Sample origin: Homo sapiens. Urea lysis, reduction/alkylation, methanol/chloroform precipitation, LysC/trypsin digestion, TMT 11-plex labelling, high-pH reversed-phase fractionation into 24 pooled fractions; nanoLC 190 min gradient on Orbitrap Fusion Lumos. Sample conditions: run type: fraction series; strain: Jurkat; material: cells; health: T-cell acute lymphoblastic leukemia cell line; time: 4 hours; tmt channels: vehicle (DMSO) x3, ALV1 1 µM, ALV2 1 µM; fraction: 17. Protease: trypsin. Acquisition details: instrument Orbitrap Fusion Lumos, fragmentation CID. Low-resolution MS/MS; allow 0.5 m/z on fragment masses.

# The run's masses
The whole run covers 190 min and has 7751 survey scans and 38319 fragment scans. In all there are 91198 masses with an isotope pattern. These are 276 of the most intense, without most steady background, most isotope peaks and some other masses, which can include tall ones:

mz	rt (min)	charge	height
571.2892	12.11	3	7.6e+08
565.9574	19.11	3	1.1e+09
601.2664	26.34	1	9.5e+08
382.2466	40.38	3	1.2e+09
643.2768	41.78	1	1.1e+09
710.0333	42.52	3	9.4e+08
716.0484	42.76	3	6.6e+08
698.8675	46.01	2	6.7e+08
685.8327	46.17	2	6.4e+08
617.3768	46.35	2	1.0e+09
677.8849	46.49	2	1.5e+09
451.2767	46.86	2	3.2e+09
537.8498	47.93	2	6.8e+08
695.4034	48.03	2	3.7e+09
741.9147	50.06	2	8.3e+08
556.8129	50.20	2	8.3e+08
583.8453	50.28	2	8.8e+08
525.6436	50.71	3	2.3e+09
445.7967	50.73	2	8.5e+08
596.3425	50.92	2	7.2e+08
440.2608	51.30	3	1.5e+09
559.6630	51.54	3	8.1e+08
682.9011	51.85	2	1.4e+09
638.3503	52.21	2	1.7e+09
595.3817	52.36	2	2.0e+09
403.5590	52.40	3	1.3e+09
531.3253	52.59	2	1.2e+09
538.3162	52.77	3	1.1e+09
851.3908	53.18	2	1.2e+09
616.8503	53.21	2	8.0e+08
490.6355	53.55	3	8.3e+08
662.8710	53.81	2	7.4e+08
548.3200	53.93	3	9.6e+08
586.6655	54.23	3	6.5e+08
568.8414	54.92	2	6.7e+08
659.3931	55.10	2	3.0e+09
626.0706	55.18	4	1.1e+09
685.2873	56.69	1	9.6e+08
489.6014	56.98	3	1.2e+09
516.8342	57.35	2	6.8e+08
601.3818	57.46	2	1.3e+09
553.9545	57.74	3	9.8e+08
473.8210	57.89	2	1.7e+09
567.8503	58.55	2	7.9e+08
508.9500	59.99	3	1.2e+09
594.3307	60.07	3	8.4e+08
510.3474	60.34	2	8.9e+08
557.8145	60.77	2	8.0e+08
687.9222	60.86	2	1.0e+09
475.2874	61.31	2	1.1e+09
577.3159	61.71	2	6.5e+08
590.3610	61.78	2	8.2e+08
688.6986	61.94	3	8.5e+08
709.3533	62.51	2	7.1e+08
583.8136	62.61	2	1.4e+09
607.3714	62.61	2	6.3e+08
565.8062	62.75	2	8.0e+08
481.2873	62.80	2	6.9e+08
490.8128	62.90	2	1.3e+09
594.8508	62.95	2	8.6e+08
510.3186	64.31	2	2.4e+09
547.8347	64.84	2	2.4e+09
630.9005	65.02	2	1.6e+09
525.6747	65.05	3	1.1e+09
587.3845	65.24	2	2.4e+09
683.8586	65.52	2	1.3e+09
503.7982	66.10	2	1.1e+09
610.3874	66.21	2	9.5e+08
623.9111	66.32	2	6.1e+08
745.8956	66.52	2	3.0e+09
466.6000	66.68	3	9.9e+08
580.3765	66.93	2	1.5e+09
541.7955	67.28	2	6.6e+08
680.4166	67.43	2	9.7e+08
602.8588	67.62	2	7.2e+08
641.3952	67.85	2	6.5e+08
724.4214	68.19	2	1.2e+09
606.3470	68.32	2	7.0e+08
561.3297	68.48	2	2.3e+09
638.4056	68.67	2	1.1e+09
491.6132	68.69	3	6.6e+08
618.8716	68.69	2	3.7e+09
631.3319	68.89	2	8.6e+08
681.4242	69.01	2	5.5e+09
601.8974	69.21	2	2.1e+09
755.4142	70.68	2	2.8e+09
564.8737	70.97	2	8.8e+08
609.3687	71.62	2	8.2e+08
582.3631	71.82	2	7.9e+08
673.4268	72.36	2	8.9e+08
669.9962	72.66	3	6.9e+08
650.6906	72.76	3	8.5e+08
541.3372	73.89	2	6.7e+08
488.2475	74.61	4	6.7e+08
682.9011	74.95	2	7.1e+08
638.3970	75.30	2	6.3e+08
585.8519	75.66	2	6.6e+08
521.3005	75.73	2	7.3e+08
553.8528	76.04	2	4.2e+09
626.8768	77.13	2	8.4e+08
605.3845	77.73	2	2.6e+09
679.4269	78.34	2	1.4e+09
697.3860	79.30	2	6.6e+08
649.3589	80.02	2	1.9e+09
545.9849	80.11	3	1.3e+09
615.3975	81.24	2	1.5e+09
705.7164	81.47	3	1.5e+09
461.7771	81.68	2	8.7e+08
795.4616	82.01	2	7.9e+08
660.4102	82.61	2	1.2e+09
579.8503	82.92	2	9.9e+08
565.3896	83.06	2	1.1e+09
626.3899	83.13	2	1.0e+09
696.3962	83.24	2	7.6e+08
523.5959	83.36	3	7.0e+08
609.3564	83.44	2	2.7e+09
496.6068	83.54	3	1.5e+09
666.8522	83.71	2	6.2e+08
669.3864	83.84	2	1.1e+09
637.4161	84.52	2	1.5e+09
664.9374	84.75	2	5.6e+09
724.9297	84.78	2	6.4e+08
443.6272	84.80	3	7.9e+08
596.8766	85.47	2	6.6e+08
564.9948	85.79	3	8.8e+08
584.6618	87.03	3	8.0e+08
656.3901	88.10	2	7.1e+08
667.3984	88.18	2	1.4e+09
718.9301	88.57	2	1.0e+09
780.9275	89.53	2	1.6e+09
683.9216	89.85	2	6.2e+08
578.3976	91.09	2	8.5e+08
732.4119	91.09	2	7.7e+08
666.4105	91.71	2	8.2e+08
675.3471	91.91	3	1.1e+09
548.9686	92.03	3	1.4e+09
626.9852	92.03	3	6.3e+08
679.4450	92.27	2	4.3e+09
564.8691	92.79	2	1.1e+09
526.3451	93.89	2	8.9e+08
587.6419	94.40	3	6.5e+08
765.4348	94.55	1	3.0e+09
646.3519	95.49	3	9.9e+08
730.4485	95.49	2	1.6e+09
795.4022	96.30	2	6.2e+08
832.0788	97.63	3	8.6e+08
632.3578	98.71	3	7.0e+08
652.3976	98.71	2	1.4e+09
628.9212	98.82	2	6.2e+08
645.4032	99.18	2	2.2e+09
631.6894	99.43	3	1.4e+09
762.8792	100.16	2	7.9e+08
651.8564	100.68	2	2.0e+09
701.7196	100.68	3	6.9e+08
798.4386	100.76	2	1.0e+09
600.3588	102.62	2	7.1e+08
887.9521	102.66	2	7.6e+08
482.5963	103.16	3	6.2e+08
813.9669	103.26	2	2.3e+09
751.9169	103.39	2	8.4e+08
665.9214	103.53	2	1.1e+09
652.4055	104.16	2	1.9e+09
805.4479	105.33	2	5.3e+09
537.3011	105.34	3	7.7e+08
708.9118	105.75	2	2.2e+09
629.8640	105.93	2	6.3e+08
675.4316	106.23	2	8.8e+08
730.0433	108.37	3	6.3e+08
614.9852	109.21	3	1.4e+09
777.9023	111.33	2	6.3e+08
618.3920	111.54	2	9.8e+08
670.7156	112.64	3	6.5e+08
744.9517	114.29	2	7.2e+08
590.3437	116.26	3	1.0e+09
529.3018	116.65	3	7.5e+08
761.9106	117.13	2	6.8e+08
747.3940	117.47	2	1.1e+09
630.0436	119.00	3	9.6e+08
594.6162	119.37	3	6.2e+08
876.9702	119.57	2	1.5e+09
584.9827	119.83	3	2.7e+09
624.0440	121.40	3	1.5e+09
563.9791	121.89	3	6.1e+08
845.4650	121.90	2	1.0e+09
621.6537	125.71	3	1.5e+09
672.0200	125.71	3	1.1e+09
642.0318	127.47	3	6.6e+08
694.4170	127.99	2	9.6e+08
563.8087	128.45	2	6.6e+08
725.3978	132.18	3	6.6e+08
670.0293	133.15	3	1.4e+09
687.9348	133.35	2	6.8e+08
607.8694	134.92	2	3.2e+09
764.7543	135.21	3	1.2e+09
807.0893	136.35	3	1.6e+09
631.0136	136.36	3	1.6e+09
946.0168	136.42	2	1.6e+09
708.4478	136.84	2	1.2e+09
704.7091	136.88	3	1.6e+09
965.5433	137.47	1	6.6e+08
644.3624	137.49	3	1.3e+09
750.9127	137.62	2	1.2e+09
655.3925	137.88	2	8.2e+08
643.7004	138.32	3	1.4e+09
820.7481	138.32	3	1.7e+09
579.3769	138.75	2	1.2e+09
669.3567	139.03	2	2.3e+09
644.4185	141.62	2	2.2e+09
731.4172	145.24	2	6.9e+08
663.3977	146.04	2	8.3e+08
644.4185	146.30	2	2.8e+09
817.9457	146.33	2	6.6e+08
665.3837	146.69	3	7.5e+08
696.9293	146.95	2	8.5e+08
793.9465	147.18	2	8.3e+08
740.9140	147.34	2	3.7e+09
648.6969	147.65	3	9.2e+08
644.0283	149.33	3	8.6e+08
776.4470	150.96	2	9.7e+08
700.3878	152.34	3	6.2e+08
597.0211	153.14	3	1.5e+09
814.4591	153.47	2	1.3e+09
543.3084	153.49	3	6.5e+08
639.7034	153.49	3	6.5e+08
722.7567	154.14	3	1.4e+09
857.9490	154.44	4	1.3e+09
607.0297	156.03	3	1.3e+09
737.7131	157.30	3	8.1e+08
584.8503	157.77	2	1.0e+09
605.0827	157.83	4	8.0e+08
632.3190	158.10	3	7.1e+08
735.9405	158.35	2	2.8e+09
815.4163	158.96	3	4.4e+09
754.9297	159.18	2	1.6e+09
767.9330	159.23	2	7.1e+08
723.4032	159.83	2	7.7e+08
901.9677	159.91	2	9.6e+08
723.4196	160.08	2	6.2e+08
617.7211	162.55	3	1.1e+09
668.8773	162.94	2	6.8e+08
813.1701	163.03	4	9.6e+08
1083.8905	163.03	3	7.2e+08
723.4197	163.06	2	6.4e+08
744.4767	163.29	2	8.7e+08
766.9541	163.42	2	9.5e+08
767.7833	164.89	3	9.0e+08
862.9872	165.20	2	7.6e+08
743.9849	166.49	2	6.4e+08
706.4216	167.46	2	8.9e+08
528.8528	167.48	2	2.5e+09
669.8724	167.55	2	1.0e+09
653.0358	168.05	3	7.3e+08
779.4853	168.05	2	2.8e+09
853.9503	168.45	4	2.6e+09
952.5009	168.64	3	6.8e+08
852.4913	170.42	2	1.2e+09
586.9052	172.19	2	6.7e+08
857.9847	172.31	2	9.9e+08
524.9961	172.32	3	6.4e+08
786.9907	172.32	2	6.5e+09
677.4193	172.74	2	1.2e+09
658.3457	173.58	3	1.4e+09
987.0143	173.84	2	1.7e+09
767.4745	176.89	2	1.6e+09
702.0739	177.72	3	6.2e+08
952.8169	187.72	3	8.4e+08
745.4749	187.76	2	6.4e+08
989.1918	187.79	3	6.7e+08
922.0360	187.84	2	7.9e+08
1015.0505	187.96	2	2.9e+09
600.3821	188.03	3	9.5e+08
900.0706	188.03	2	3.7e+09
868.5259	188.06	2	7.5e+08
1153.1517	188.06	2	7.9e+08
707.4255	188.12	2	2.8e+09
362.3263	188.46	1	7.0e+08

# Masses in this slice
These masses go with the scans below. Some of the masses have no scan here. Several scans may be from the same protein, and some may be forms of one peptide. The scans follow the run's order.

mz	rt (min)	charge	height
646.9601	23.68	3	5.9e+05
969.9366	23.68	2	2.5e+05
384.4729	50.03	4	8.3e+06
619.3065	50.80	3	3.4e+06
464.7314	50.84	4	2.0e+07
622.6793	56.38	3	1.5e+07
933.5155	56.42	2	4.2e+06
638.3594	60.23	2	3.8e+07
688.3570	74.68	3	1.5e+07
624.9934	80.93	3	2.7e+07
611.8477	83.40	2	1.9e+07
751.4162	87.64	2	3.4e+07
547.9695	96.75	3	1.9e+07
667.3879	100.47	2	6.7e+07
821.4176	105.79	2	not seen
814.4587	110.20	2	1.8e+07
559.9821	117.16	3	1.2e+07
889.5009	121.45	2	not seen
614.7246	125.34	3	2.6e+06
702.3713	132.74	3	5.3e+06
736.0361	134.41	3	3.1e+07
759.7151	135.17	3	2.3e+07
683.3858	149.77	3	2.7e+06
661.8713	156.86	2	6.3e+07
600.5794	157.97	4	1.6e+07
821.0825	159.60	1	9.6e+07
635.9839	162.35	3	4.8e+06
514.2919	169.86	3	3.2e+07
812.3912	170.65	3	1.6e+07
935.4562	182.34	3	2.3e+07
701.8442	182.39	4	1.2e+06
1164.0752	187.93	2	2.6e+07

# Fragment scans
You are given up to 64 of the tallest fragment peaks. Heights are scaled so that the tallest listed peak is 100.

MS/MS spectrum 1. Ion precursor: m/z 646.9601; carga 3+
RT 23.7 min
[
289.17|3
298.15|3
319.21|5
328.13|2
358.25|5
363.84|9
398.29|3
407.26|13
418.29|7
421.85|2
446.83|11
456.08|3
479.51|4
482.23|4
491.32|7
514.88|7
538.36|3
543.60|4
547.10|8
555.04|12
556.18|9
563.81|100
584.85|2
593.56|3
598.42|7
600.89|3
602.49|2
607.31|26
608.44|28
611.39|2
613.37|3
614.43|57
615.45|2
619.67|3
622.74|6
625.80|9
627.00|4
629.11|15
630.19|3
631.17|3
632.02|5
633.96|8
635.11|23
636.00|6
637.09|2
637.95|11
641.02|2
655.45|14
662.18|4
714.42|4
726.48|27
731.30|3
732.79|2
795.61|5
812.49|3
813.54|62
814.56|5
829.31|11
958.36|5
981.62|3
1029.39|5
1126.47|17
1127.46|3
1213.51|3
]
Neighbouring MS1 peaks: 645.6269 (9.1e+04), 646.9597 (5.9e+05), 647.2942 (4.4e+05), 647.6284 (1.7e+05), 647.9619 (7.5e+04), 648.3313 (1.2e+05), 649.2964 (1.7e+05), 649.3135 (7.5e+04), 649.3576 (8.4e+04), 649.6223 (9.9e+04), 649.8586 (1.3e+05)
Proposed sequence: [TMT6plex]-QPTVASPAES[Phospho]DEENR - 98%
Assigned peaks: {"289.17": "y2", "358.25": "b1", "363.84": "b5++", "407.26": "b6++", "418.29": "y3", "446.83": "b7-H2O++", "491.32": "b8++", "514.88": "y9-H3PO4++", "538.36": "b3-H2O", "547.10": "b9-H2O++ or y4", "563.81": "y9++", "607.31": "y10++", "614.43": "precursor-H3PO4+++", "633.96": "y11-H2O++", "655.45": "b4", "726.48": "b5", "731.30": "y6-H3PO4", "813.54": "b6", "814.56": "b6 isotope", "829.31": "y6", "958.36": "y7", "981.62": "b8", "1029.39": "y8", "1126.47": "y9", "1127.46": "y9 isotope", "1213.51": "y10"}

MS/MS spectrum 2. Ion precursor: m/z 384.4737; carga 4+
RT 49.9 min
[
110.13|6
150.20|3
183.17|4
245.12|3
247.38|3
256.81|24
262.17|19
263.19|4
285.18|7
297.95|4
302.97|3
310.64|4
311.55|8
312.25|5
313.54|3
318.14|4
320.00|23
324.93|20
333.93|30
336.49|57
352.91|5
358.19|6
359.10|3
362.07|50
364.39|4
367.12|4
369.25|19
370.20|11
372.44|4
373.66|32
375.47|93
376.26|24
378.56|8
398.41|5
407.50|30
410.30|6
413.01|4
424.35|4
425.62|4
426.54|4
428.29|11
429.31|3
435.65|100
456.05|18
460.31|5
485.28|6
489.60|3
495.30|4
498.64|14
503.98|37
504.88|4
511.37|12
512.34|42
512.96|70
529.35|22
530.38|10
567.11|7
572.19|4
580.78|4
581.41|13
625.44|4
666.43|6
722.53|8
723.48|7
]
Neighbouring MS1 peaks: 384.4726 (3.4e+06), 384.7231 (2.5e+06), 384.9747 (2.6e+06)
Proposed sequence: [TMT6plex]-PTTHFPLHLSR - 99%
Assigned peaks: {"110.13": "immonium H", "245.12": "y2-NH3", "256.81": "y4++", "262.17": "y2", "333.93": "b4++", "336.49": "y8+++", "358.19": "y3-NH3", "362.07": "y6++", "407.50": "b5++", "410.30": "b2-H2O", "428.29": "b2", "429.31": "b2 isotope", "435.65": "y7++", "456.05": "b6++", "503.98": "y8++", "511.37": "b3-H2O", "512.34": "y4", "529.35": "b3", "530.38": "b3 isotope", "625.44": "y5", "666.43": "b4", "722.53": "y6"}

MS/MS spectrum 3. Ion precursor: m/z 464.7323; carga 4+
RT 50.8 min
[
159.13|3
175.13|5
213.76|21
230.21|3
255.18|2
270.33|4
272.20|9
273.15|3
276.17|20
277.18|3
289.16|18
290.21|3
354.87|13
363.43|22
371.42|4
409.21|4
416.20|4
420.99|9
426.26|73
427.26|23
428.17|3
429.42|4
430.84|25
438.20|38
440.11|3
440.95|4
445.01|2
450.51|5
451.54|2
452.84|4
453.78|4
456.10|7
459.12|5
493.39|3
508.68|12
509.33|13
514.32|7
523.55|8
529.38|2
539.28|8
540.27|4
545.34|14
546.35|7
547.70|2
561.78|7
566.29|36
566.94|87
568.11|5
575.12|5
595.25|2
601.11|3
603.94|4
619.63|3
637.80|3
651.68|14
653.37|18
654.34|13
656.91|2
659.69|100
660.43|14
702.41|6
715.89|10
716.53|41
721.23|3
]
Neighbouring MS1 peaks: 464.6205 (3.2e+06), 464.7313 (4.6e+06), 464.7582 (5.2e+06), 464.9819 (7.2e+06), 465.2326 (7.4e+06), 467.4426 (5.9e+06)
Proposed sequence: [TMT6plex]-WEAERDDWLHNR - 99%
Assigned peaks: {"159.13": "immonium W", "175.13": "y1", "213.76": "y3++", "272.20": "y2-NH3", "289.16": "y2", "363.43": "y5++", "416.20": "b1", "420.99": "y6++", "426.26": "y3", "427.26": "y3 isotope", "438.20": "y10+++", "508.68": "b6++", "523.55": "b10+++", "539.28": "y4", "545.34": "b2", "566.29": "b7++", "659.69": "b8++", "715.89": "b9++"}

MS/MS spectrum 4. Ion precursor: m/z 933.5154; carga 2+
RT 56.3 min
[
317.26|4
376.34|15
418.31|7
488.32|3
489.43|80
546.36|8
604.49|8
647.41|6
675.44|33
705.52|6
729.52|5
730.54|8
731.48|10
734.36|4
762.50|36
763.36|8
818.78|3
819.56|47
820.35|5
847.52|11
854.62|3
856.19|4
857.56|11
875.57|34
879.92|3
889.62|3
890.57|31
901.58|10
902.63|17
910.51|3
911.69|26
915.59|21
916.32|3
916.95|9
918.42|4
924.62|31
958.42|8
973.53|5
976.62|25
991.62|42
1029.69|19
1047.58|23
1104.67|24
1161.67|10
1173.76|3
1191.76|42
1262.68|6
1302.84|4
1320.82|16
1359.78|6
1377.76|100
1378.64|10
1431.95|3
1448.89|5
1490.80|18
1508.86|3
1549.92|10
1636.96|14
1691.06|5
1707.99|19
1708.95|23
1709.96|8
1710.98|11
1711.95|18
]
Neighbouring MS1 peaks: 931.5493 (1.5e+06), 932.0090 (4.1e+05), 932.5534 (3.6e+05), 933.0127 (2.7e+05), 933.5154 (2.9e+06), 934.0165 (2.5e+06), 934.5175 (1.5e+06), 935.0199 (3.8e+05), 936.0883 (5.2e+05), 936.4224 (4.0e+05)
Proposed sequence: [TMT6plex]-STQESLTAGGTDLK[TMT6plex] - 99%
Assigned peaks: {"317.26": "b1", "376.34": "y1", "418.31": "b2", "489.43": "y2", "546.36": "b3", "604.49": "y3", "647.41": "a4", "675.44": "b4", "705.52": "y4", "734.36": "a5", "762.50": "y5 or b5", "819.56": "y6", "847.52": "a6", "857.56": "b6-H2O", "875.57": "b6", "890.57": "y7", "924.62": "precursor-H2O++", "973.53": "y8-H2O", "976.62": "b7", "991.62": "y8", "1029.69": "b8-H2O", "1047.58": "b8", "1104.67": "b9 or y9", "1161.67": "b10", "1173.76": "y10-H2O", "1191.76": "y10", "1262.68": "b11", "1302.84": "y11-H2O", "1320.82": "y11", "1359.78": "b12-H2O", "1377.76": "b12", "1378.64": "b12 isotope", "1431.95": "y12-NH3", "1448.89": "y12", "1490.80": "b13", "1549.92": "y13"}

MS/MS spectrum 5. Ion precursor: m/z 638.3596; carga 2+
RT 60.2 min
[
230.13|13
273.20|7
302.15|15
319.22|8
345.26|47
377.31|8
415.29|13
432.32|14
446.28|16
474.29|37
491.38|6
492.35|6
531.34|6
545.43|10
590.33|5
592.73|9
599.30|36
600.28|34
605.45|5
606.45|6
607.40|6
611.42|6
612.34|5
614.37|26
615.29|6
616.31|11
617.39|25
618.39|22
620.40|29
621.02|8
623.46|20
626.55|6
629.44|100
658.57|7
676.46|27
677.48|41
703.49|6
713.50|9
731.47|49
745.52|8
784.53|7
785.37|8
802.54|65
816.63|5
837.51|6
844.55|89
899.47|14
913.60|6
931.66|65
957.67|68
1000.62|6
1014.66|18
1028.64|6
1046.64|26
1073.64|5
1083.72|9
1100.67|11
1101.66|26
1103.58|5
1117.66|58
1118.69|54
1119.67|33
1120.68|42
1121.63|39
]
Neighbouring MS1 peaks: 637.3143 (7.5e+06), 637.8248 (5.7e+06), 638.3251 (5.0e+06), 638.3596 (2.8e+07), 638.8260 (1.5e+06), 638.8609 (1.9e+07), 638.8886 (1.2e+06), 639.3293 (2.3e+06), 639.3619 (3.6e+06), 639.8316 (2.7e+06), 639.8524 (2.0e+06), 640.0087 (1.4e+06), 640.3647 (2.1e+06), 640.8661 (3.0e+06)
Proposed sequence: [TMT6plex]-DEGSLLLGSR - 99%
Assigned peaks: {"273.20": "y5++", "302.15": "y3-NH3", "319.22": "y3", "345.26": "b1", "415.29": "y4-NH3", "432.32": "y4", "446.28": "a2", "474.29": "b2", "531.34": "b3", "545.43": "y5", "590.33": "a4", "618.39": "b4", "629.44": "precursor-H2O++", "658.57": "y6", "703.49": "a5", "713.50": "b5-H2O", "731.47": "b5", "745.52": "y7", "784.53": "y8-H2O", "802.54": "y8", "816.63": "a6", "844.55": "b6", "913.60": "y9-H2O", "931.66": "y9", "957.67": "b7", "1014.66": "b8", "1073.64": "a9", "1083.72": "b9-H2O", "1101.66": "b9"}

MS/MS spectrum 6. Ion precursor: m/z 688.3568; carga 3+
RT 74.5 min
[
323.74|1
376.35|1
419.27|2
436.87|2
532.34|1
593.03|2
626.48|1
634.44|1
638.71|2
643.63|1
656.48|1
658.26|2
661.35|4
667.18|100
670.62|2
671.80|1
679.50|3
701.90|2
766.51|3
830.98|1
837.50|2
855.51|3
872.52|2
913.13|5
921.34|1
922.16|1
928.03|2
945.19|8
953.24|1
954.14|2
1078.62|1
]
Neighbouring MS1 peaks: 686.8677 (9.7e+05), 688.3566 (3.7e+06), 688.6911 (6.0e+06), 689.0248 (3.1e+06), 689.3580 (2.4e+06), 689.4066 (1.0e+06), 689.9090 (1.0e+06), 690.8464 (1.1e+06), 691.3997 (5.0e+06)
Proposed sequence: [TMT6plex]-AM[Oxidation]QNFLQLPEAERDR - 90%
Assigned peaks: {"419.27": "b5++", "855.51": "y7-NH3", "872.52": "y7", "945.19": "b14++"}

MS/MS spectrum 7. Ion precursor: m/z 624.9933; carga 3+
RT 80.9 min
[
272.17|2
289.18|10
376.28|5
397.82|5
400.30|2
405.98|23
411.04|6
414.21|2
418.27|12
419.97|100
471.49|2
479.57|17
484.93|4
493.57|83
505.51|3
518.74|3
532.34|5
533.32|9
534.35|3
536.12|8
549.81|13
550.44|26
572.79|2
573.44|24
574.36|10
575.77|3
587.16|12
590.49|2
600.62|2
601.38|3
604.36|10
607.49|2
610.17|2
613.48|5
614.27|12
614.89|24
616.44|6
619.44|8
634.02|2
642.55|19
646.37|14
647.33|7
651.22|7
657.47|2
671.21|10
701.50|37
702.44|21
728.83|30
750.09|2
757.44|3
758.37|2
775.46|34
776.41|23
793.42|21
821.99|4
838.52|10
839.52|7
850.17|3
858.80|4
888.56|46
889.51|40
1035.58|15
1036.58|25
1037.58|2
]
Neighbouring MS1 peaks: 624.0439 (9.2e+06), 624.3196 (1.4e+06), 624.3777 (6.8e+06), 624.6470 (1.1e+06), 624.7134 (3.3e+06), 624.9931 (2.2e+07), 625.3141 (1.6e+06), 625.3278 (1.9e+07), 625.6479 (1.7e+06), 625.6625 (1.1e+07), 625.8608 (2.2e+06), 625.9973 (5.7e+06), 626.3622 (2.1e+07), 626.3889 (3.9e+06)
Proposed sequence: [TMT6plex]-LTEQHFIELDENR - 99%
Assigned peaks: {"272.17": "y2-NH3", "289.18": "y2", "400.30": "y3-H2O", "418.27": "y3", "419.97": "b5++", "493.57": "b6++", "533.32": "y4", "534.35": "y4 isotope", "549.81": "b7++", "573.44": "b3", "574.36": "b3 isotope", "587.16": "y9++", "614.27": "b8++", "619.44": "precursor-H2O+++", "646.37": "y5", "647.33": "y5 isotope", "671.21": "b9++", "701.50": "b4", "702.44": "b4 isotope", "728.83": "b10++", "775.46": "y6", "838.52": "b5", "839.52": "b5 isotope", "850.17": "b12++", "888.56": "y7", "1035.58": "y8"}

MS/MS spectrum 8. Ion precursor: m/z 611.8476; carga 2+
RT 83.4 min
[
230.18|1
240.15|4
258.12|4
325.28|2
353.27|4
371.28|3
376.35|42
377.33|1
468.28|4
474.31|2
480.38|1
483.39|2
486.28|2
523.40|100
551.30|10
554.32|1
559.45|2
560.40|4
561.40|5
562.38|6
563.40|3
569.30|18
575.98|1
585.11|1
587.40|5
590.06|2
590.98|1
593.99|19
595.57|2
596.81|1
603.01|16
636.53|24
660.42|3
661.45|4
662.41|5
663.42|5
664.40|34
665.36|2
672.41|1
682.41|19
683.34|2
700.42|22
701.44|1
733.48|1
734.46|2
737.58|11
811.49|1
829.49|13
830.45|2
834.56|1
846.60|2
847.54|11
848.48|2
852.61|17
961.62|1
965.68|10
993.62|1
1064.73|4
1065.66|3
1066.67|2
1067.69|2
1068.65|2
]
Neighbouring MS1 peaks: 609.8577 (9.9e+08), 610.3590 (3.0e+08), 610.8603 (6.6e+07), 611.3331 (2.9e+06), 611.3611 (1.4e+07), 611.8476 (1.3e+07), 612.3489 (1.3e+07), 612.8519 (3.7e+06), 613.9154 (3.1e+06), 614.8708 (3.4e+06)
Proposed sequence: EQIDTLFK[TMT6plex] - 99%
Assigned peaks: {"240.15": "b2-H2O", "258.12": "b2", "353.27": "b3-H2O", "371.28": "b3", "376.35": "y1", "377.33": "y1 isotope", "468.28": "b4-H2O", "486.28": "b4", "523.40": "y2", "559.45": "a5", "569.30": "b5-H2O", "587.40": "b5", "603.01": "precursor-H2O++", "636.53": "y3", "682.41": "b6-H2O", "700.42": "b6", "701.44": "b6 isotope", "737.58": "y4", "829.49": "b7-H2O", "847.54": "b7", "848.48": "b7 isotope", "852.61": "y5", "965.68": "y6"}

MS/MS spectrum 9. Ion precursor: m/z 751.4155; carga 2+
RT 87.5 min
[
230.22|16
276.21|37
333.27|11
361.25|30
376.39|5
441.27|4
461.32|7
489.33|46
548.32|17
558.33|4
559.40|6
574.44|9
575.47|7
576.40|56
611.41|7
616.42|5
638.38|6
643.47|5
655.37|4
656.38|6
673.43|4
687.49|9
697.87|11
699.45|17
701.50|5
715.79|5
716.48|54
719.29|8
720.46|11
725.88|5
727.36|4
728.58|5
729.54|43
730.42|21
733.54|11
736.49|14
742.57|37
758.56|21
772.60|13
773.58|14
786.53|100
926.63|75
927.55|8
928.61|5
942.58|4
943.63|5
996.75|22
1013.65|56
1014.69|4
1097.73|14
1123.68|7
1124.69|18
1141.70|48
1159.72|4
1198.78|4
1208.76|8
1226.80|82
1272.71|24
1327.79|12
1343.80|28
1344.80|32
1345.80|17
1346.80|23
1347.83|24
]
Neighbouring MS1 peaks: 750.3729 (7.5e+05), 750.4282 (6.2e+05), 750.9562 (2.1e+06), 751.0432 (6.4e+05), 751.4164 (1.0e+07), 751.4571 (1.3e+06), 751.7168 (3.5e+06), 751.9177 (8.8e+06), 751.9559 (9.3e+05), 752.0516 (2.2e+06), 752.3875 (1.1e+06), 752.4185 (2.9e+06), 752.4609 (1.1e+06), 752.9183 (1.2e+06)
Proposed sequence: [TMT6plex]-MQSPIPLTETR - 99%
Assigned peaks: {"276.21": "y2", "333.27": "a1", "361.25": "b1", "461.32": "a2", "489.33": "b2", "548.32": "a3", "558.33": "b3-H2O", "559.40": "b3-NH3", "576.40": "b3", "655.37": "b4-H2O", "656.38": "b4-NH3", "673.43": "b4", "699.45": "y6-NH3", "716.48": "y6", "742.57": "precursor-H2O++", "758.56": "a5", "786.53": "b5", "926.63": "y8", "927.55": "y8 isotope", "996.75": "b7", "1013.65": "y9", "1014.69": "y9 isotope", "1097.73": "b8", "1123.68": "y10-H2O", "1124.69": "y10-NH3", "1141.70": "y10", "1198.78": "a9", "1208.76": "b9-H2O", "1226.80": "b9", "1327.79": "b10"}

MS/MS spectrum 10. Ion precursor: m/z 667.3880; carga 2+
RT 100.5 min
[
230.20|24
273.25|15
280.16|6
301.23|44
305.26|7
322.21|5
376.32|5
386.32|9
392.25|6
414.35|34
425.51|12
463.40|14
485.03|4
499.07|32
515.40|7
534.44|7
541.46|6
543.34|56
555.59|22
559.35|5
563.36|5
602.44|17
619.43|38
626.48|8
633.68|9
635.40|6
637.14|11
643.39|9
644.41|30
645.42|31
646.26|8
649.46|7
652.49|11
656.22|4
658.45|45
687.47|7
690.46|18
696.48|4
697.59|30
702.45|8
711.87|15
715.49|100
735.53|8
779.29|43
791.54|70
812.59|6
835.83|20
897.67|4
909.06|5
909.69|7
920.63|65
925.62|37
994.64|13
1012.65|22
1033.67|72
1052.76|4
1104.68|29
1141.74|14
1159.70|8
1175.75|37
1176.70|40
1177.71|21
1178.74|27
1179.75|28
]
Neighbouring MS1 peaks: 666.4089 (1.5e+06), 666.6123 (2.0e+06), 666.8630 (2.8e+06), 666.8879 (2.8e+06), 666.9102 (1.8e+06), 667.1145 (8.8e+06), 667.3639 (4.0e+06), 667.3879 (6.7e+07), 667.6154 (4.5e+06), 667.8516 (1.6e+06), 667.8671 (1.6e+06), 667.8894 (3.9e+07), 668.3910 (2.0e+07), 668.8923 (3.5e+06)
Proposed sequence: [TMT6plex]-AIETAPLSFR - 99%
Assigned peaks: {"273.25": "a1", "301.23": "b1", "305.26": "y2-NH3", "322.21": "y2", "386.32": "a2", "392.25": "y3-NH3", "414.35": "b2", "515.40": "a3", "543.34": "b3", "602.44": "y5-NH3", "619.43": "y5", "626.48": "b4-H2O", "644.41": "b4", "658.45": "precursor-H2O++", "687.47": "a5", "690.46": "y6", "715.49": "b5", "791.54": "y7", "812.59": "b6", "897.67": "a7", "920.63": "y8", "925.62": "b7", "994.64": "b8-H2O", "1012.65": "b8", "1033.67": "y9", "1141.74": "b9-H2O", "1159.70": "b9"}

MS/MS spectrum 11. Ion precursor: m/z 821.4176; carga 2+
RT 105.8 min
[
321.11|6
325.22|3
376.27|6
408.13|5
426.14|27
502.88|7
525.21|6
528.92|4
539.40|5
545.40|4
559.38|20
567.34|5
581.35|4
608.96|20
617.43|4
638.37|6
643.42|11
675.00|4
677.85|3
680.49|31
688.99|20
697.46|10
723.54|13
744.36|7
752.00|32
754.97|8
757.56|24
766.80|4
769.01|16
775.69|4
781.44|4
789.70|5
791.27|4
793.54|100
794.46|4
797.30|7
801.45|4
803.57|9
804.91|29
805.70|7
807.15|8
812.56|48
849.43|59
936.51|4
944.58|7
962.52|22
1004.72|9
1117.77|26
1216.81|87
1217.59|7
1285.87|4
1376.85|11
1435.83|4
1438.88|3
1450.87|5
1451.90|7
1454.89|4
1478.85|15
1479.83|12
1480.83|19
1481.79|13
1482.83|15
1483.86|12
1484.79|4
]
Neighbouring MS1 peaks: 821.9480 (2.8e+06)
Proposed sequence: [TMT6plex]-AHEILPNLVC[Carbamidomethyl]C[Carbamidomethyl]S - 99%
Assigned peaks: {"408.13": "y3-H2O", "426.14": "y3", "502.88": "b7++", "525.21": "y4", "539.40": "a3", "559.38": "b8++", "567.34": "b3", "608.96": "b9++", "638.37": "y5", "680.49": "b4", "688.99": "b10++", "769.01": "b11++", "775.69": "b5-H2O", "793.54": "b5", "794.46": "b5 isotope", "812.56": "precursor-H2O++", "849.43": "y7", "944.58": "y8-H2O", "962.52": "y8", "1004.72": "b7", "1117.77": "b8", "1216.81": "b9", "1376.85": "b10"}

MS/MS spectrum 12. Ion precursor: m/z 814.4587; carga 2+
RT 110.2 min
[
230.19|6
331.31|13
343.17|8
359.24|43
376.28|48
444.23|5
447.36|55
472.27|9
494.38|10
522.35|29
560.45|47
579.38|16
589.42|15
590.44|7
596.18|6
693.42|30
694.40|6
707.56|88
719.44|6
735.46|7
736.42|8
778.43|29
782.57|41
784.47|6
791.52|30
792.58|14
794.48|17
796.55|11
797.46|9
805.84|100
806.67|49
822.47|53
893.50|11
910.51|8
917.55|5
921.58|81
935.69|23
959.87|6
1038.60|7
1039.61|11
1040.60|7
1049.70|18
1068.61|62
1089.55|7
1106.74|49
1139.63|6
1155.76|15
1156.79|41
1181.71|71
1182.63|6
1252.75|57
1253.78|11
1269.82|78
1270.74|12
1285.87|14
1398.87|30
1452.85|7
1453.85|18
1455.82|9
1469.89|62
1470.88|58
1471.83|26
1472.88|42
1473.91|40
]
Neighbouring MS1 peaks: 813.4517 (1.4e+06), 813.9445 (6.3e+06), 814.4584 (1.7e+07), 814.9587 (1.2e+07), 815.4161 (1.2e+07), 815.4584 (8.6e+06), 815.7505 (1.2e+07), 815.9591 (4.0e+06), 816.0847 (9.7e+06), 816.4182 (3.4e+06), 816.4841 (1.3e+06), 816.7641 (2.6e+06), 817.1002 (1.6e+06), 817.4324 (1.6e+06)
Proposed sequence: [TMT6plex]-Q[Deamidated]YGNEVFLAK[TMT6plex] - 99%
Assigned peaks: {"331.31": "a1", "359.24": "b1", "376.28": "y1", "447.36": "y2", "494.38": "a2", "522.35": "b2", "560.45": "y3", "579.38": "b3", "693.42": "b4", "694.40": "b4 isotope", "707.56": "y4", "794.48": "a5", "805.84": "precursor-H2O++", "822.47": "b5", "893.50": "a6", "917.55": "y6-H2O", "921.58": "b6", "935.69": "y6", "1049.70": "y7", "1068.61": "b7", "1089.55": "y8-NH3", "1106.74": "y8", "1181.71": "b8", "1182.63": "b8 isotope", "1252.75": "b9", "1253.78": "b9 isotope", "1269.82": "y9", "1270.74": "y9 isotope"}

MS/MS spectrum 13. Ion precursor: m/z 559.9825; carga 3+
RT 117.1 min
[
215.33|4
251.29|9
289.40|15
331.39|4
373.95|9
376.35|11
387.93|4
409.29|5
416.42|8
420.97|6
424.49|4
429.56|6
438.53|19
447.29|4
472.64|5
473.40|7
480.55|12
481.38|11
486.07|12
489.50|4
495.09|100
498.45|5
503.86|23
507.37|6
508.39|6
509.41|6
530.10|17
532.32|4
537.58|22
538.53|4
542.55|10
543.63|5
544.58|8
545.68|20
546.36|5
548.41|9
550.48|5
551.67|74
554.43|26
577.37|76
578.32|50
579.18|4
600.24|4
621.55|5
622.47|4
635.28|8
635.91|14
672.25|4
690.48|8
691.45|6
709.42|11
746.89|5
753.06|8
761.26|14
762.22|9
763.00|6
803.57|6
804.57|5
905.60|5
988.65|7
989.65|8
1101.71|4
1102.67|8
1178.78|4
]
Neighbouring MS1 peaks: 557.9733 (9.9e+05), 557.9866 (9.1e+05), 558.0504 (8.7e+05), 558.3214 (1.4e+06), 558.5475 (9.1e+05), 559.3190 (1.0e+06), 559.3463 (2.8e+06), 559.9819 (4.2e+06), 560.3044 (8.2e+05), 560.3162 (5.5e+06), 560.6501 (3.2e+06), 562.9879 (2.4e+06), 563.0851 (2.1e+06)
Proposed sequence: [TMT6plex]-RDC[Carbamidomethyl]LTLIPAFSR - 99%
Assigned peaks: {"251.29": "b2++", "289.40": "y5++", "409.29": "y3", "438.53": "b5++", "473.40": "a2", "486.07": "b6-H2O++", "495.09": "b6++", "542.55": "b7-H2O++", "551.67": "b7++", "577.37": "y5", "635.28": "b9++", "690.48": "y6", "803.57": "y7", "988.65": "b6", "1101.71": "b7"}

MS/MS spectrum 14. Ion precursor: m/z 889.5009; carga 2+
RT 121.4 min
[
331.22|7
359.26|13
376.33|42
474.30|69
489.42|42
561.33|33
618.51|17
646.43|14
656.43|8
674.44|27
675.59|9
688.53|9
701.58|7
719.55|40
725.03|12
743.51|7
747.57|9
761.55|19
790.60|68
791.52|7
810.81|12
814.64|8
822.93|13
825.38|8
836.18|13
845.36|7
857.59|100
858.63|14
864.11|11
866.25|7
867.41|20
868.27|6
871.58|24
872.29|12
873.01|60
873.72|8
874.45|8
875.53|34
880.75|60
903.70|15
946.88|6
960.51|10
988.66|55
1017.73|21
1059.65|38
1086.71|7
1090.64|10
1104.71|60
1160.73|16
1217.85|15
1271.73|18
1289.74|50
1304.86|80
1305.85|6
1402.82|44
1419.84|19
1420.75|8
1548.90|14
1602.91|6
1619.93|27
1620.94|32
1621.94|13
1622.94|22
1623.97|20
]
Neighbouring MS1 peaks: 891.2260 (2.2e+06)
Proposed sequence: [TMT6plex]-EDSISNIATEIK[TMT6plex] - 99%
Assigned peaks: {"331.22": "a1", "359.26": "b1", "376.33": "y1", "474.30": "b2", "489.42": "y2", "561.33": "b3", "618.51": "y3", "646.43": "a4", "656.43": "b4-H2O", "674.44": "b4", "675.59": "b4 isotope", "701.58": "y4-H2O", "719.55": "y4", "743.51": "b5-H2O", "761.55": "b5", "790.60": "y5", "791.52": "y5 isotope", "857.59": "b6-H2O", "858.63": "b6-H2O isotope", "875.53": "b6", "880.75": "precursor-H2O++", "903.70": "y6", "988.66": "b7", "1017.73": "y7", "1059.65": "b8", "1086.71": "y8-H2O", "1104.71": "y8", "1160.73": "b9", "1217.85": "y9", "1271.73": "b10-H2O", "1289.74": "b10", "1304.86": "y10", "1305.85": "y10 isotope", "1402.82": "b11", "1419.84": "y11", "1420.75": "y11 isotope"}

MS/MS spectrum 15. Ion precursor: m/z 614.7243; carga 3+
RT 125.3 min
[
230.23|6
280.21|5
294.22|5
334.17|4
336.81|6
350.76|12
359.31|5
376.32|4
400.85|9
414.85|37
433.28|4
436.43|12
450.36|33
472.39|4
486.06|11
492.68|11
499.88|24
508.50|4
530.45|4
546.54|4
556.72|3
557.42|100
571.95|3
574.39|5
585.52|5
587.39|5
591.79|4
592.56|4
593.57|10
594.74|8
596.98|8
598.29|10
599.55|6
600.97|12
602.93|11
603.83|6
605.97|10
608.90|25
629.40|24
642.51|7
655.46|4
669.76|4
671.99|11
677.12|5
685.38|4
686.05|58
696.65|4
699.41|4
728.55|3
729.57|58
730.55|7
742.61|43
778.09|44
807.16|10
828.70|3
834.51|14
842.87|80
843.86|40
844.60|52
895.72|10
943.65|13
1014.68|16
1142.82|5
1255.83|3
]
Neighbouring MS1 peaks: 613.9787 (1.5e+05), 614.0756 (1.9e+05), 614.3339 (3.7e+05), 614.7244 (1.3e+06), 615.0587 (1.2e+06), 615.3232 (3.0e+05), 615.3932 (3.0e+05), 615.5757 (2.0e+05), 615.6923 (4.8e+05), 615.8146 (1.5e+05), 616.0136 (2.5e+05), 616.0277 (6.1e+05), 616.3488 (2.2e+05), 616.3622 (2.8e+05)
Proposed sequence: [TMT6plex]-K[TMT6plex]LQAVDSGLIALR - 99%
Assigned peaks: {"350.76": "b2++", "359.31": "y3", "414.85": "b3++", "450.36": "b4++", "499.88": "b5++", "557.42": "b6++", "571.95": "y11++", "585.52": "y5", "587.39": "b1", "600.97": "b7++", "608.90": "precursor-H2O+++", "629.40": "b8++", "642.51": "y6", "677.12": "b9-H2O++", "686.05": "b9++", "729.57": "y7", "730.55": "y7 isotope", "742.61": "b10++", "778.09": "b11++", "828.70": "b3", "834.51": "b12++", "844.60": "y8", "943.65": "y9", "1014.68": "y10", "1142.82": "y11", "1255.83": "y12"}

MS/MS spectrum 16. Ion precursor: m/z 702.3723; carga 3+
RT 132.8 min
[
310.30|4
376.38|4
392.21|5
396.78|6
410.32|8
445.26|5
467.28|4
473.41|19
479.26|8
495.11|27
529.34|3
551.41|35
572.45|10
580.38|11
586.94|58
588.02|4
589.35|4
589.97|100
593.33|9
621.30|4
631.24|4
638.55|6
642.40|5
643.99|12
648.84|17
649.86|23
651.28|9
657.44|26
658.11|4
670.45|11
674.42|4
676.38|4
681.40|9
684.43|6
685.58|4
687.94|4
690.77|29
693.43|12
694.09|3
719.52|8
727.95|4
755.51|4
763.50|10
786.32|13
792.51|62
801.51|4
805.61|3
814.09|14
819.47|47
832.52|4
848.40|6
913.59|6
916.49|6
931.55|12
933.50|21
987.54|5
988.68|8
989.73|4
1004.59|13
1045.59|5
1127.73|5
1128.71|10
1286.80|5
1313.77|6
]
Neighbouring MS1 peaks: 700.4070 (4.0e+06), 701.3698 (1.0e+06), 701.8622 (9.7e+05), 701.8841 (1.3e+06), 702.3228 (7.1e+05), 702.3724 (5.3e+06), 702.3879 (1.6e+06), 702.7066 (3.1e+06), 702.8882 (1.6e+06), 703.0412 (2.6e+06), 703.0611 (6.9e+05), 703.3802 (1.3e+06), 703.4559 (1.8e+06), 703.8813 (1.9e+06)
Proposed sequence: [TMT6plex]-ASFSAVPVLANPAATSGC[Carbamidomethyl]R - 99%
Assigned peaks: {"392.21": "y3", "410.32": "y8++", "467.28": "y9++", "479.26": "y4", "551.41": "b9++", "580.38": "y5", "586.94": "b10++", "643.99": "b11++", "651.28": "y6", "657.44": "y13++", "693.43": "b5", "727.95": "b13++", "763.50": "b14++", "786.32": "y16++", "792.51": "b6", "801.51": "y8-H2O", "814.09": "b15++", "819.47": "y8", "916.49": "y9-NH3", "933.50": "y9", "987.54": "y10-NH3", "988.68": "b8", "989.73": "b8 isotope", "1004.59": "y10", "1286.80": "b11", "1313.77": "y13"}

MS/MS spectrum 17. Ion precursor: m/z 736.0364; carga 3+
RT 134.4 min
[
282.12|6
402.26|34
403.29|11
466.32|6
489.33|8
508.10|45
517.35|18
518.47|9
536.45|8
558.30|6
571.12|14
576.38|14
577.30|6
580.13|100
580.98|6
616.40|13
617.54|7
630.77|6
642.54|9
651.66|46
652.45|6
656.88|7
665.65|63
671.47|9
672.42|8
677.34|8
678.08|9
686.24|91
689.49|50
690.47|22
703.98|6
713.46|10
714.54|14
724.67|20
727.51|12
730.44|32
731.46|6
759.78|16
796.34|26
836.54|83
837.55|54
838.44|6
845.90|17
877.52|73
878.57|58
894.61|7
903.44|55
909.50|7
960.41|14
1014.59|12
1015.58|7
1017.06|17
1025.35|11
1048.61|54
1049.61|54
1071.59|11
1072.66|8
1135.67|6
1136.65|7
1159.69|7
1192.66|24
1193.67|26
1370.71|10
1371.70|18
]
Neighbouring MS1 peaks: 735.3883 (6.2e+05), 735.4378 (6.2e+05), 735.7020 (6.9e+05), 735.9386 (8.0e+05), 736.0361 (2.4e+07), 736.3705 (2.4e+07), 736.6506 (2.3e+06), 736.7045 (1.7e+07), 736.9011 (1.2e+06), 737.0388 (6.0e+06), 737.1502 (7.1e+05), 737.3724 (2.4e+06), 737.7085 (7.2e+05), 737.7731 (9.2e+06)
Proposed sequence: [TMT6plex]-C[Carbamidomethyl]VSIFPDSGHFNVDNIR - 99%
Assigned peaks: {"402.26": "y3", "403.29": "y3 isotope", "489.33": "b2", "508.10": "y8++", "517.35": "y4", "536.45": "y9++", "558.30": "b3-H2O", "576.38": "b3", "577.30": "b3 isotope", "580.13": "y10++", "616.40": "y5", "665.65": "b10++", "671.47": "b4-H2O", "686.24": "y12++", "689.49": "b4", "690.47": "b4 isotope", "713.46": "y6-NH3", "730.44": "y6", "731.46": "y6 isotope", "759.78": "y13++", "796.34": "b12++", "836.54": "b5", "837.55": "b5 isotope", "845.90": "b13++", "877.52": "y7", "960.41": "b15++", "1014.59": "y8", "1015.58": "y8 isotope", "1048.61": "b7", "1071.59": "y9", "1072.66": "y9 isotope", "1135.67": "b8", "1192.66": "b9", "1370.71": "y12"}

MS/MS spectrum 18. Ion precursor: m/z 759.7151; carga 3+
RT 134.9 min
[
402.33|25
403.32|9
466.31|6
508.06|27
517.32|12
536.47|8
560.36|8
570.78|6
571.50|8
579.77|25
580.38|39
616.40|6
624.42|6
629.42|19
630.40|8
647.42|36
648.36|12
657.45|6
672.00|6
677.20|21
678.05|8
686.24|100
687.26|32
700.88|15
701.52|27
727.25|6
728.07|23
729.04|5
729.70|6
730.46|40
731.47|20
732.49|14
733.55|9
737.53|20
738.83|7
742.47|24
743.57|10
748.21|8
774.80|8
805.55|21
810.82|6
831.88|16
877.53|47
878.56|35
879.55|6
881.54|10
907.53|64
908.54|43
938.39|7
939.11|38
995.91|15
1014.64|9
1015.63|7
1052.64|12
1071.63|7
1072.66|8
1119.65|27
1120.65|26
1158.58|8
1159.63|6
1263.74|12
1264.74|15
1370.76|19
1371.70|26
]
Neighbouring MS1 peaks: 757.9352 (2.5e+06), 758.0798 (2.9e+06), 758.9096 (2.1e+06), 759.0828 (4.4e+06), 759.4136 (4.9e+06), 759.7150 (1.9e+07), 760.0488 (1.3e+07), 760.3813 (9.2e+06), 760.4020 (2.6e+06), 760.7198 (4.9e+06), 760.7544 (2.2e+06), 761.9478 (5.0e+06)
Against scan 17, the neutral mass is about 71.04 Da heavier. Shared peaks include that scan's y7, y8, y8++, y9, y9++, y10++, y12 and y12++. Shifted by that mass: that scan's b2 to 560.36 (b3 here), b3 to 647.42 (b4 here), b5 to 907.53 (b6 here), b7 to 1119.65 (b8 here), b9 to 1263.74 (b10 here).
Proposed sequence: [TMT6plex]-AC[Carbamidomethyl]VSIFPDSGHFNVDNIR - 99%
Assigned peaks: {"402.33": "y3", "403.32": "y3 isotope", "508.06": "y8++", "517.32": "y4", "536.47": "y9++", "560.36": "b3", "570.78": "y10-H2O++", "579.77": "y10++", "616.40": "y5", "629.42": "b4-H2O", "630.40": "b4-H2O isotope", "647.42": "b4", "648.36": "b4 isotope", "686.24": "y12++", "700.88": "b11++", "730.46": "y6", "731.47": "y6 isotope", "742.47": "b5-H2O", "743.57": "b5-H2O isotope", "774.80": "b12++", "831.88": "b13++", "877.53": "y7", "907.53": "b6", "908.54": "b6 isotope", "938.39": "b15++", "995.91": "b16++", "1014.64": "y8", "1071.63": "y9", "1119.65": "b8", "1158.58": "y10", "1159.63": "y10 isotope", "1263.74": "b10", "1370.76": "y12"}

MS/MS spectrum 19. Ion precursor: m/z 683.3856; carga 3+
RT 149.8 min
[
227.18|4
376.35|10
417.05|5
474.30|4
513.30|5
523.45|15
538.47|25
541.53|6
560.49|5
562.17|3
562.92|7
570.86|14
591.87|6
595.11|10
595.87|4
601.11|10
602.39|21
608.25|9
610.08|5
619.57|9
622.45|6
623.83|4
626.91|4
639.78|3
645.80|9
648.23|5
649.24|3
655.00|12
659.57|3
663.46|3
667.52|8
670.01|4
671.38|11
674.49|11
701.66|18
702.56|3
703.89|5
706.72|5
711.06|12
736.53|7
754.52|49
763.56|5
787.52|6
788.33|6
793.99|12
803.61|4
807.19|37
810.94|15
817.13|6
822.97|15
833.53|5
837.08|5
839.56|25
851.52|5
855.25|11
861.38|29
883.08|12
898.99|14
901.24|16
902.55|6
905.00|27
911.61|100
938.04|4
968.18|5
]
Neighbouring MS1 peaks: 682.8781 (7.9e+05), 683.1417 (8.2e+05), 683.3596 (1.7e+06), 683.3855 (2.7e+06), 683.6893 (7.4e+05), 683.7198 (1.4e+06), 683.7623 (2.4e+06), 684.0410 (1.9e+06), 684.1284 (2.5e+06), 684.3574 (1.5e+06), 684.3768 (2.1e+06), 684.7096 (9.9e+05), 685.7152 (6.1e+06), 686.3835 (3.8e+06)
Proposed sequence: ILGSGISSSSVLHGMVFK[TMT6plex] - 99%
Assigned peaks: {"227.18": "b2", "376.35": "y1", "523.45": "y2", "541.53": "b6", "608.25": "y16+++", "622.45": "y3", "645.80": "y17+++", "667.52": "y10++", "711.06": "y11++", "736.53": "y4-NH3", "754.52": "y12++", "763.56": "b16++", "810.94": "y13++", "837.08": "b17++", "839.56": "y14++", "883.08": "y15++", "911.61": "y16++", "968.18": "y17++"}

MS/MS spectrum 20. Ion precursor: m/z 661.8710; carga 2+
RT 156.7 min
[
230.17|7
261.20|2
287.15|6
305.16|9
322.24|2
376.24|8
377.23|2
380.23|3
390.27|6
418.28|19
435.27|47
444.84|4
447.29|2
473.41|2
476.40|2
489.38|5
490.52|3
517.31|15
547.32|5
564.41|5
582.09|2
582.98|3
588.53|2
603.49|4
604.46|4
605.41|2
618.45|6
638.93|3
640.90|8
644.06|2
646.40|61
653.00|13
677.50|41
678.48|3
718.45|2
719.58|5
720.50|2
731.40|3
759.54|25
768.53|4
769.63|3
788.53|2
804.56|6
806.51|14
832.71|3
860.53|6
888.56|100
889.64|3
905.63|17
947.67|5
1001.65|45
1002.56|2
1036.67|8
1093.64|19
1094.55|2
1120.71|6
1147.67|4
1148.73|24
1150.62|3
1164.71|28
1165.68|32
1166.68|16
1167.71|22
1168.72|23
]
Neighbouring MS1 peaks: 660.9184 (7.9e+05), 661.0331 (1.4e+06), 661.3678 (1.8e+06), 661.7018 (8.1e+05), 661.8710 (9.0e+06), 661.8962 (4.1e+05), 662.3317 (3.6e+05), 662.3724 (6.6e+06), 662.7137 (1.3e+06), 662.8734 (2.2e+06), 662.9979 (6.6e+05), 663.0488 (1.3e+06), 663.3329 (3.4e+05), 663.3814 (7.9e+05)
Proposed sequence: [TMT6plex]-GMVEIELFR - 99%
Assigned peaks: {"287.15": "b1", "305.16": "y2-NH3", "322.24": "y2", "390.27": "a2", "418.28": "b2", "435.27": "y3", "489.38": "a3", "517.31": "b3", "547.32": "y4-NH3", "564.41": "y4", "618.45": "a4", "646.40": "b4", "653.00": "precursor-H2O++", "677.50": "y5", "678.48": "y5 isotope", "759.54": "b5", "788.53": "y6-H2O", "806.51": "y6", "860.53": "a6", "888.56": "b6", "889.64": "b6 isotope", "905.63": "y7", "1001.65": "b7", "1002.56": "b7 isotope", "1036.67": "y8", "1120.71": "a8", "1148.73": "b8"}

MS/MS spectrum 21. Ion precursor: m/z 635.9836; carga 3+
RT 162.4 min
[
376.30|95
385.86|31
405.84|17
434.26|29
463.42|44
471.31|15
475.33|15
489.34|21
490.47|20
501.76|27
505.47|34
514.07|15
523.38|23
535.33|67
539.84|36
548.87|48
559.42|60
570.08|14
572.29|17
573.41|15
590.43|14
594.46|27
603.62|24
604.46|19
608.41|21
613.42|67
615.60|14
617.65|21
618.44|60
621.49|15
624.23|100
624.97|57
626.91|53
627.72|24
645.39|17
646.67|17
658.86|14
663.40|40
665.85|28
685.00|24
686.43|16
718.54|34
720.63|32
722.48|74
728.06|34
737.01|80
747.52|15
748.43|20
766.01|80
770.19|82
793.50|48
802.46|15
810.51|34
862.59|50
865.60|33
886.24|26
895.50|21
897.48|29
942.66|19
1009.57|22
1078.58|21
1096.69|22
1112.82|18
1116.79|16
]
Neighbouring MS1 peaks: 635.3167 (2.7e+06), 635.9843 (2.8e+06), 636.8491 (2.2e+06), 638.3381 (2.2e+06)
Proposed sequence: [TMT6plex]-FLQEDFSFQTMQR - 99%
Assigned peaks: {"405.84": "y6++", "434.26": "y3", "505.47": "b6++", "535.33": "y4", "539.84": "b7-H2O++", "548.87": "b7++", "590.43": "a3", "613.42": "b8-H2O++", "618.44": "b3", "663.40": "y5", "686.43": "b9++", "728.06": "b10-H2O++", "737.01": "b10++", "747.52": "b4", "802.46": "b11++", "810.51": "y6", "862.59": "b5", "897.48": "y7", "1009.57": "b6", "1078.58": "b7-H2O", "1096.69": "b7"}

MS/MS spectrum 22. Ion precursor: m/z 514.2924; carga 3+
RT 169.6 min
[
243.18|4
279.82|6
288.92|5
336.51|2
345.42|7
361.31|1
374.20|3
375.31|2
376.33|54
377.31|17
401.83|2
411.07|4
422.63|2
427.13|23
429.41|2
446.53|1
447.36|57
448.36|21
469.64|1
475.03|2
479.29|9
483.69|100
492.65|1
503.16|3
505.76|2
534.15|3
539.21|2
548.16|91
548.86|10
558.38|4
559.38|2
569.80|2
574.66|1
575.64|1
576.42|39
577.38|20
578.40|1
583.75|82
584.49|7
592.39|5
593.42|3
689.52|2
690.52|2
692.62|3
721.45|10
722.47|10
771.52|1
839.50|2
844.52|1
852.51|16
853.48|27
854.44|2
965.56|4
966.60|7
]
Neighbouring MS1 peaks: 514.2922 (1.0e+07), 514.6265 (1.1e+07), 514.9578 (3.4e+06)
Proposed sequence: HLDLIEMLEAK[TMT6plex] - 99%
Assigned peaks: {"288.92": "y3++", "345.42": "y4++", "376.33": "y1", "377.31": "y1 isotope", "411.07": "y5++", "427.13": "b7++", "447.36": "y2", "448.36": "y2 isotope", "479.29": "b4", "483.69": "b8++", "548.16": "b9++", "558.38": "y3-H2O", "576.42": "y3", "583.75": "b10++", "592.39": "b5", "721.45": "b6", "852.51": "b7", "965.56": "b8"}

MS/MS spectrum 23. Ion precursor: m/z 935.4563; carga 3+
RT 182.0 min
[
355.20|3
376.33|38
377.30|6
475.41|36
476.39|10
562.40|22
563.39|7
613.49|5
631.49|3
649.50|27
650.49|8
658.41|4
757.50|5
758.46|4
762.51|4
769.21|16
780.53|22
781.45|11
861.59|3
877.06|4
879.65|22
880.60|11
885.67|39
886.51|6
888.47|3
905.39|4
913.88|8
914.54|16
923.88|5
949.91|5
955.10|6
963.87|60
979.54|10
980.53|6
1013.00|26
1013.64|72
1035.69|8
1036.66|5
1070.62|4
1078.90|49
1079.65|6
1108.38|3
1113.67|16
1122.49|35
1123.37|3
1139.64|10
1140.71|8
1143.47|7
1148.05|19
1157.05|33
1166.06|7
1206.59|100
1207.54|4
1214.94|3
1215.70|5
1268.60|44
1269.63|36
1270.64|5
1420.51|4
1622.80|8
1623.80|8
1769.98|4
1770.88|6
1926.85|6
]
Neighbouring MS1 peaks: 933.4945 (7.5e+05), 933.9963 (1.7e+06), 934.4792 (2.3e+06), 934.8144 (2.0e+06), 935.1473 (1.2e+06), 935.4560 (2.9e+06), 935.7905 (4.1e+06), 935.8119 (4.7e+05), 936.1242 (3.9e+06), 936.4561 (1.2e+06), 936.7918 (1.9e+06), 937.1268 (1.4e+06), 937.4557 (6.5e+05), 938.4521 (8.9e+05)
Proposed sequence: [TMT6plex]-NEYDDLC[Carbamidomethyl]EPEQFGVVMSSVK[TMT6plex] - 99%
Assigned peaks: {"376.33": "y1", "377.30": "y1 isotope", "475.41": "y2", "476.39": "y2 isotope", "562.40": "y3", "563.39": "y3 isotope", "631.49": "y4-H2O", "649.50": "y4", "650.49": "y4 isotope", "762.51": "y5-H2O", "769.21": "y12++", "780.53": "y5", "781.45": "y5 isotope", "861.59": "y6-H2O", "879.65": "y6", "880.60": "y6 isotope", "885.67": "b12++", "913.88": "b13++ or y14++", "963.87": "b14++", "979.54": "b6", "980.53": "b6 isotope", "1013.00": "b15++", "1035.69": "y8", "1036.66": "y8 isotope", "1078.90": "b16++", "1122.49": "b17++ or b7-NH3", "1139.64": "b7", "1140.71": "b7 isotope", "1268.60": "b8", "1269.63": "b8 isotope", "1622.80": "b11", "1623.80": "b11 isotope", "1769.98": "b12"}

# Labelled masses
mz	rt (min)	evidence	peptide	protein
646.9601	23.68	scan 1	[TMT6plex]-QPTVASPAES[Phospho]DEENR	SATB1
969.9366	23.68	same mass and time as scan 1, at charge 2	[TMT6plex]-QPTVASPAES[Phospho]DEENR	SATB1
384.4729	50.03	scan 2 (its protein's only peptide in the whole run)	[TMT6plex]-PTTHFPLHLSR	SENP1 (rests on one peptide)
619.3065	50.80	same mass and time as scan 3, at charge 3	[TMT6plex]-WEAERDDWLHNR	CEBPZ
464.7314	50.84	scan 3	[TMT6plex]-WEAERDDWLHNR	CEBPZ
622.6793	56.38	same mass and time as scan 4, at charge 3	[TMT6plex]-STQESLTAGGTDLK[TMT6plex]	LRRC41
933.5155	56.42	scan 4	[TMT6plex]-STQESLTAGGTDLK[TMT6plex]	LRRC41
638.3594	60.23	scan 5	[TMT6plex]-DEGSLLLGSR	LRRC41
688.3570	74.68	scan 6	[TMT6plex]-AM[Oxidation]QNFLQLPEAERDR	SATB1
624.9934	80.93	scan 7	[TMT6plex]-LTEQHFIELDENR	SMC5
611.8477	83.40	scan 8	EQIDTLFK[TMT6plex]	CEBPZ
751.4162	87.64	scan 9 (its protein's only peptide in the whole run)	[TMT6plex]-MQSPIPLTETR	CTU2 (rests on one peptide)
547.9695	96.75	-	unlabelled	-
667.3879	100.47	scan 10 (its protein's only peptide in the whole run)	[TMT6plex]-AIETAPLSFR	CENPP (rests on one peptide)
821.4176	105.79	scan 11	[TMT6plex]-AHEILPNLVC[Carbamidomethyl]C[Carbamidomethyl]S	CCT8
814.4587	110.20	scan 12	[TMT6plex]-Q[Deamidated]YGNEVFLAK[TMT6plex]	CCT8
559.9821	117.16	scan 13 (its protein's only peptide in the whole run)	[TMT6plex]-RDC[Carbamidomethyl]LTLIPAFSR	NDOR1 (rests on one peptide)
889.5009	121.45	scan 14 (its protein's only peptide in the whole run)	[TMT6plex]-EDSISNIATEIK[TMT6plex]	ANKRD36 (or a close relative) (rests on one peptide)
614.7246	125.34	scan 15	[TMT6plex]-K[TMT6plex]LQAVDSGLIALR	SMC5
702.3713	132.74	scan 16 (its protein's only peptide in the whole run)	[TMT6plex]-ASFSAVPVLANPAATSGC[Carbamidomethyl]R	ACY3 (rests on one peptide)
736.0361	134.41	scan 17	[TMT6plex]-C[Carbamidomethyl]VSIFPDSGHFNVDNIR	CCT8
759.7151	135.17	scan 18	[TMT6plex]-AC[Carbamidomethyl]VSIFPDSGHFNVDNIR	CCT8
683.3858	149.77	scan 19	ILGSGISSSSVLHGMVFK[TMT6plex]	CCT8
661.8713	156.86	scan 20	[TMT6plex]-GMVEIELFR	SMC5
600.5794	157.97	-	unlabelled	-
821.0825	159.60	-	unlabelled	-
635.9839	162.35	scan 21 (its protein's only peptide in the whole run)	[TMT6plex]-FLQEDFSFQTMQR	DZIP3 (rests on one peptide)
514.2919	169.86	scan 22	HLDLIEMLEAK[TMT6plex]	SMC5
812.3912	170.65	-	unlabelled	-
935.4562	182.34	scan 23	[TMT6plex]-NEYDDLC[Carbamidomethyl]EPEQFGVVMSSVK[TMT6plex]	DIAPH2
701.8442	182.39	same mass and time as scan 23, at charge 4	[TMT6plex]-NEYDDLC[Carbamidomethyl]EPEQFGVVMSSVK[TMT6plex]	DIAPH2
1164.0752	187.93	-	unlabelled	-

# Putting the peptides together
- Scans 1 and 6: 2 peptides of DNA-binding protein SATB1 (SATB1, Q01826). These scans cover residues 428-442 and 628-642 of its 763 residues.
- Scans 3 and 8: 2 peptides of CCAAT/enhancer-binding protein zeta (CEBPZ, Q03701). These scans cover residues 506-513 and 1015-1026 of its 1054 residues.
- Scans 4 and 5: 2 peptides of Leucine-rich repeat-containing protein 41 (LRRC41, Q15345). These scans cover residues 278-287 and 326-339 of its 812 residues.
- Scans 7, 15, 20 and 22: 4 peptides of Structural maintenance of chromosomes protein 5 (SMC5, Q8IY18). These scans cover residues 121-129, 259-269, 665-677 and 797-809 of its 1101 residues.
- Scans 11, 12, 17, 18 and 19: 5 peptides of T-complex protein 1 subunit theta (CCT8, P50990). These scans cover residues 139-150, 172-181, 186-203 and 207-224 of its 548 residues.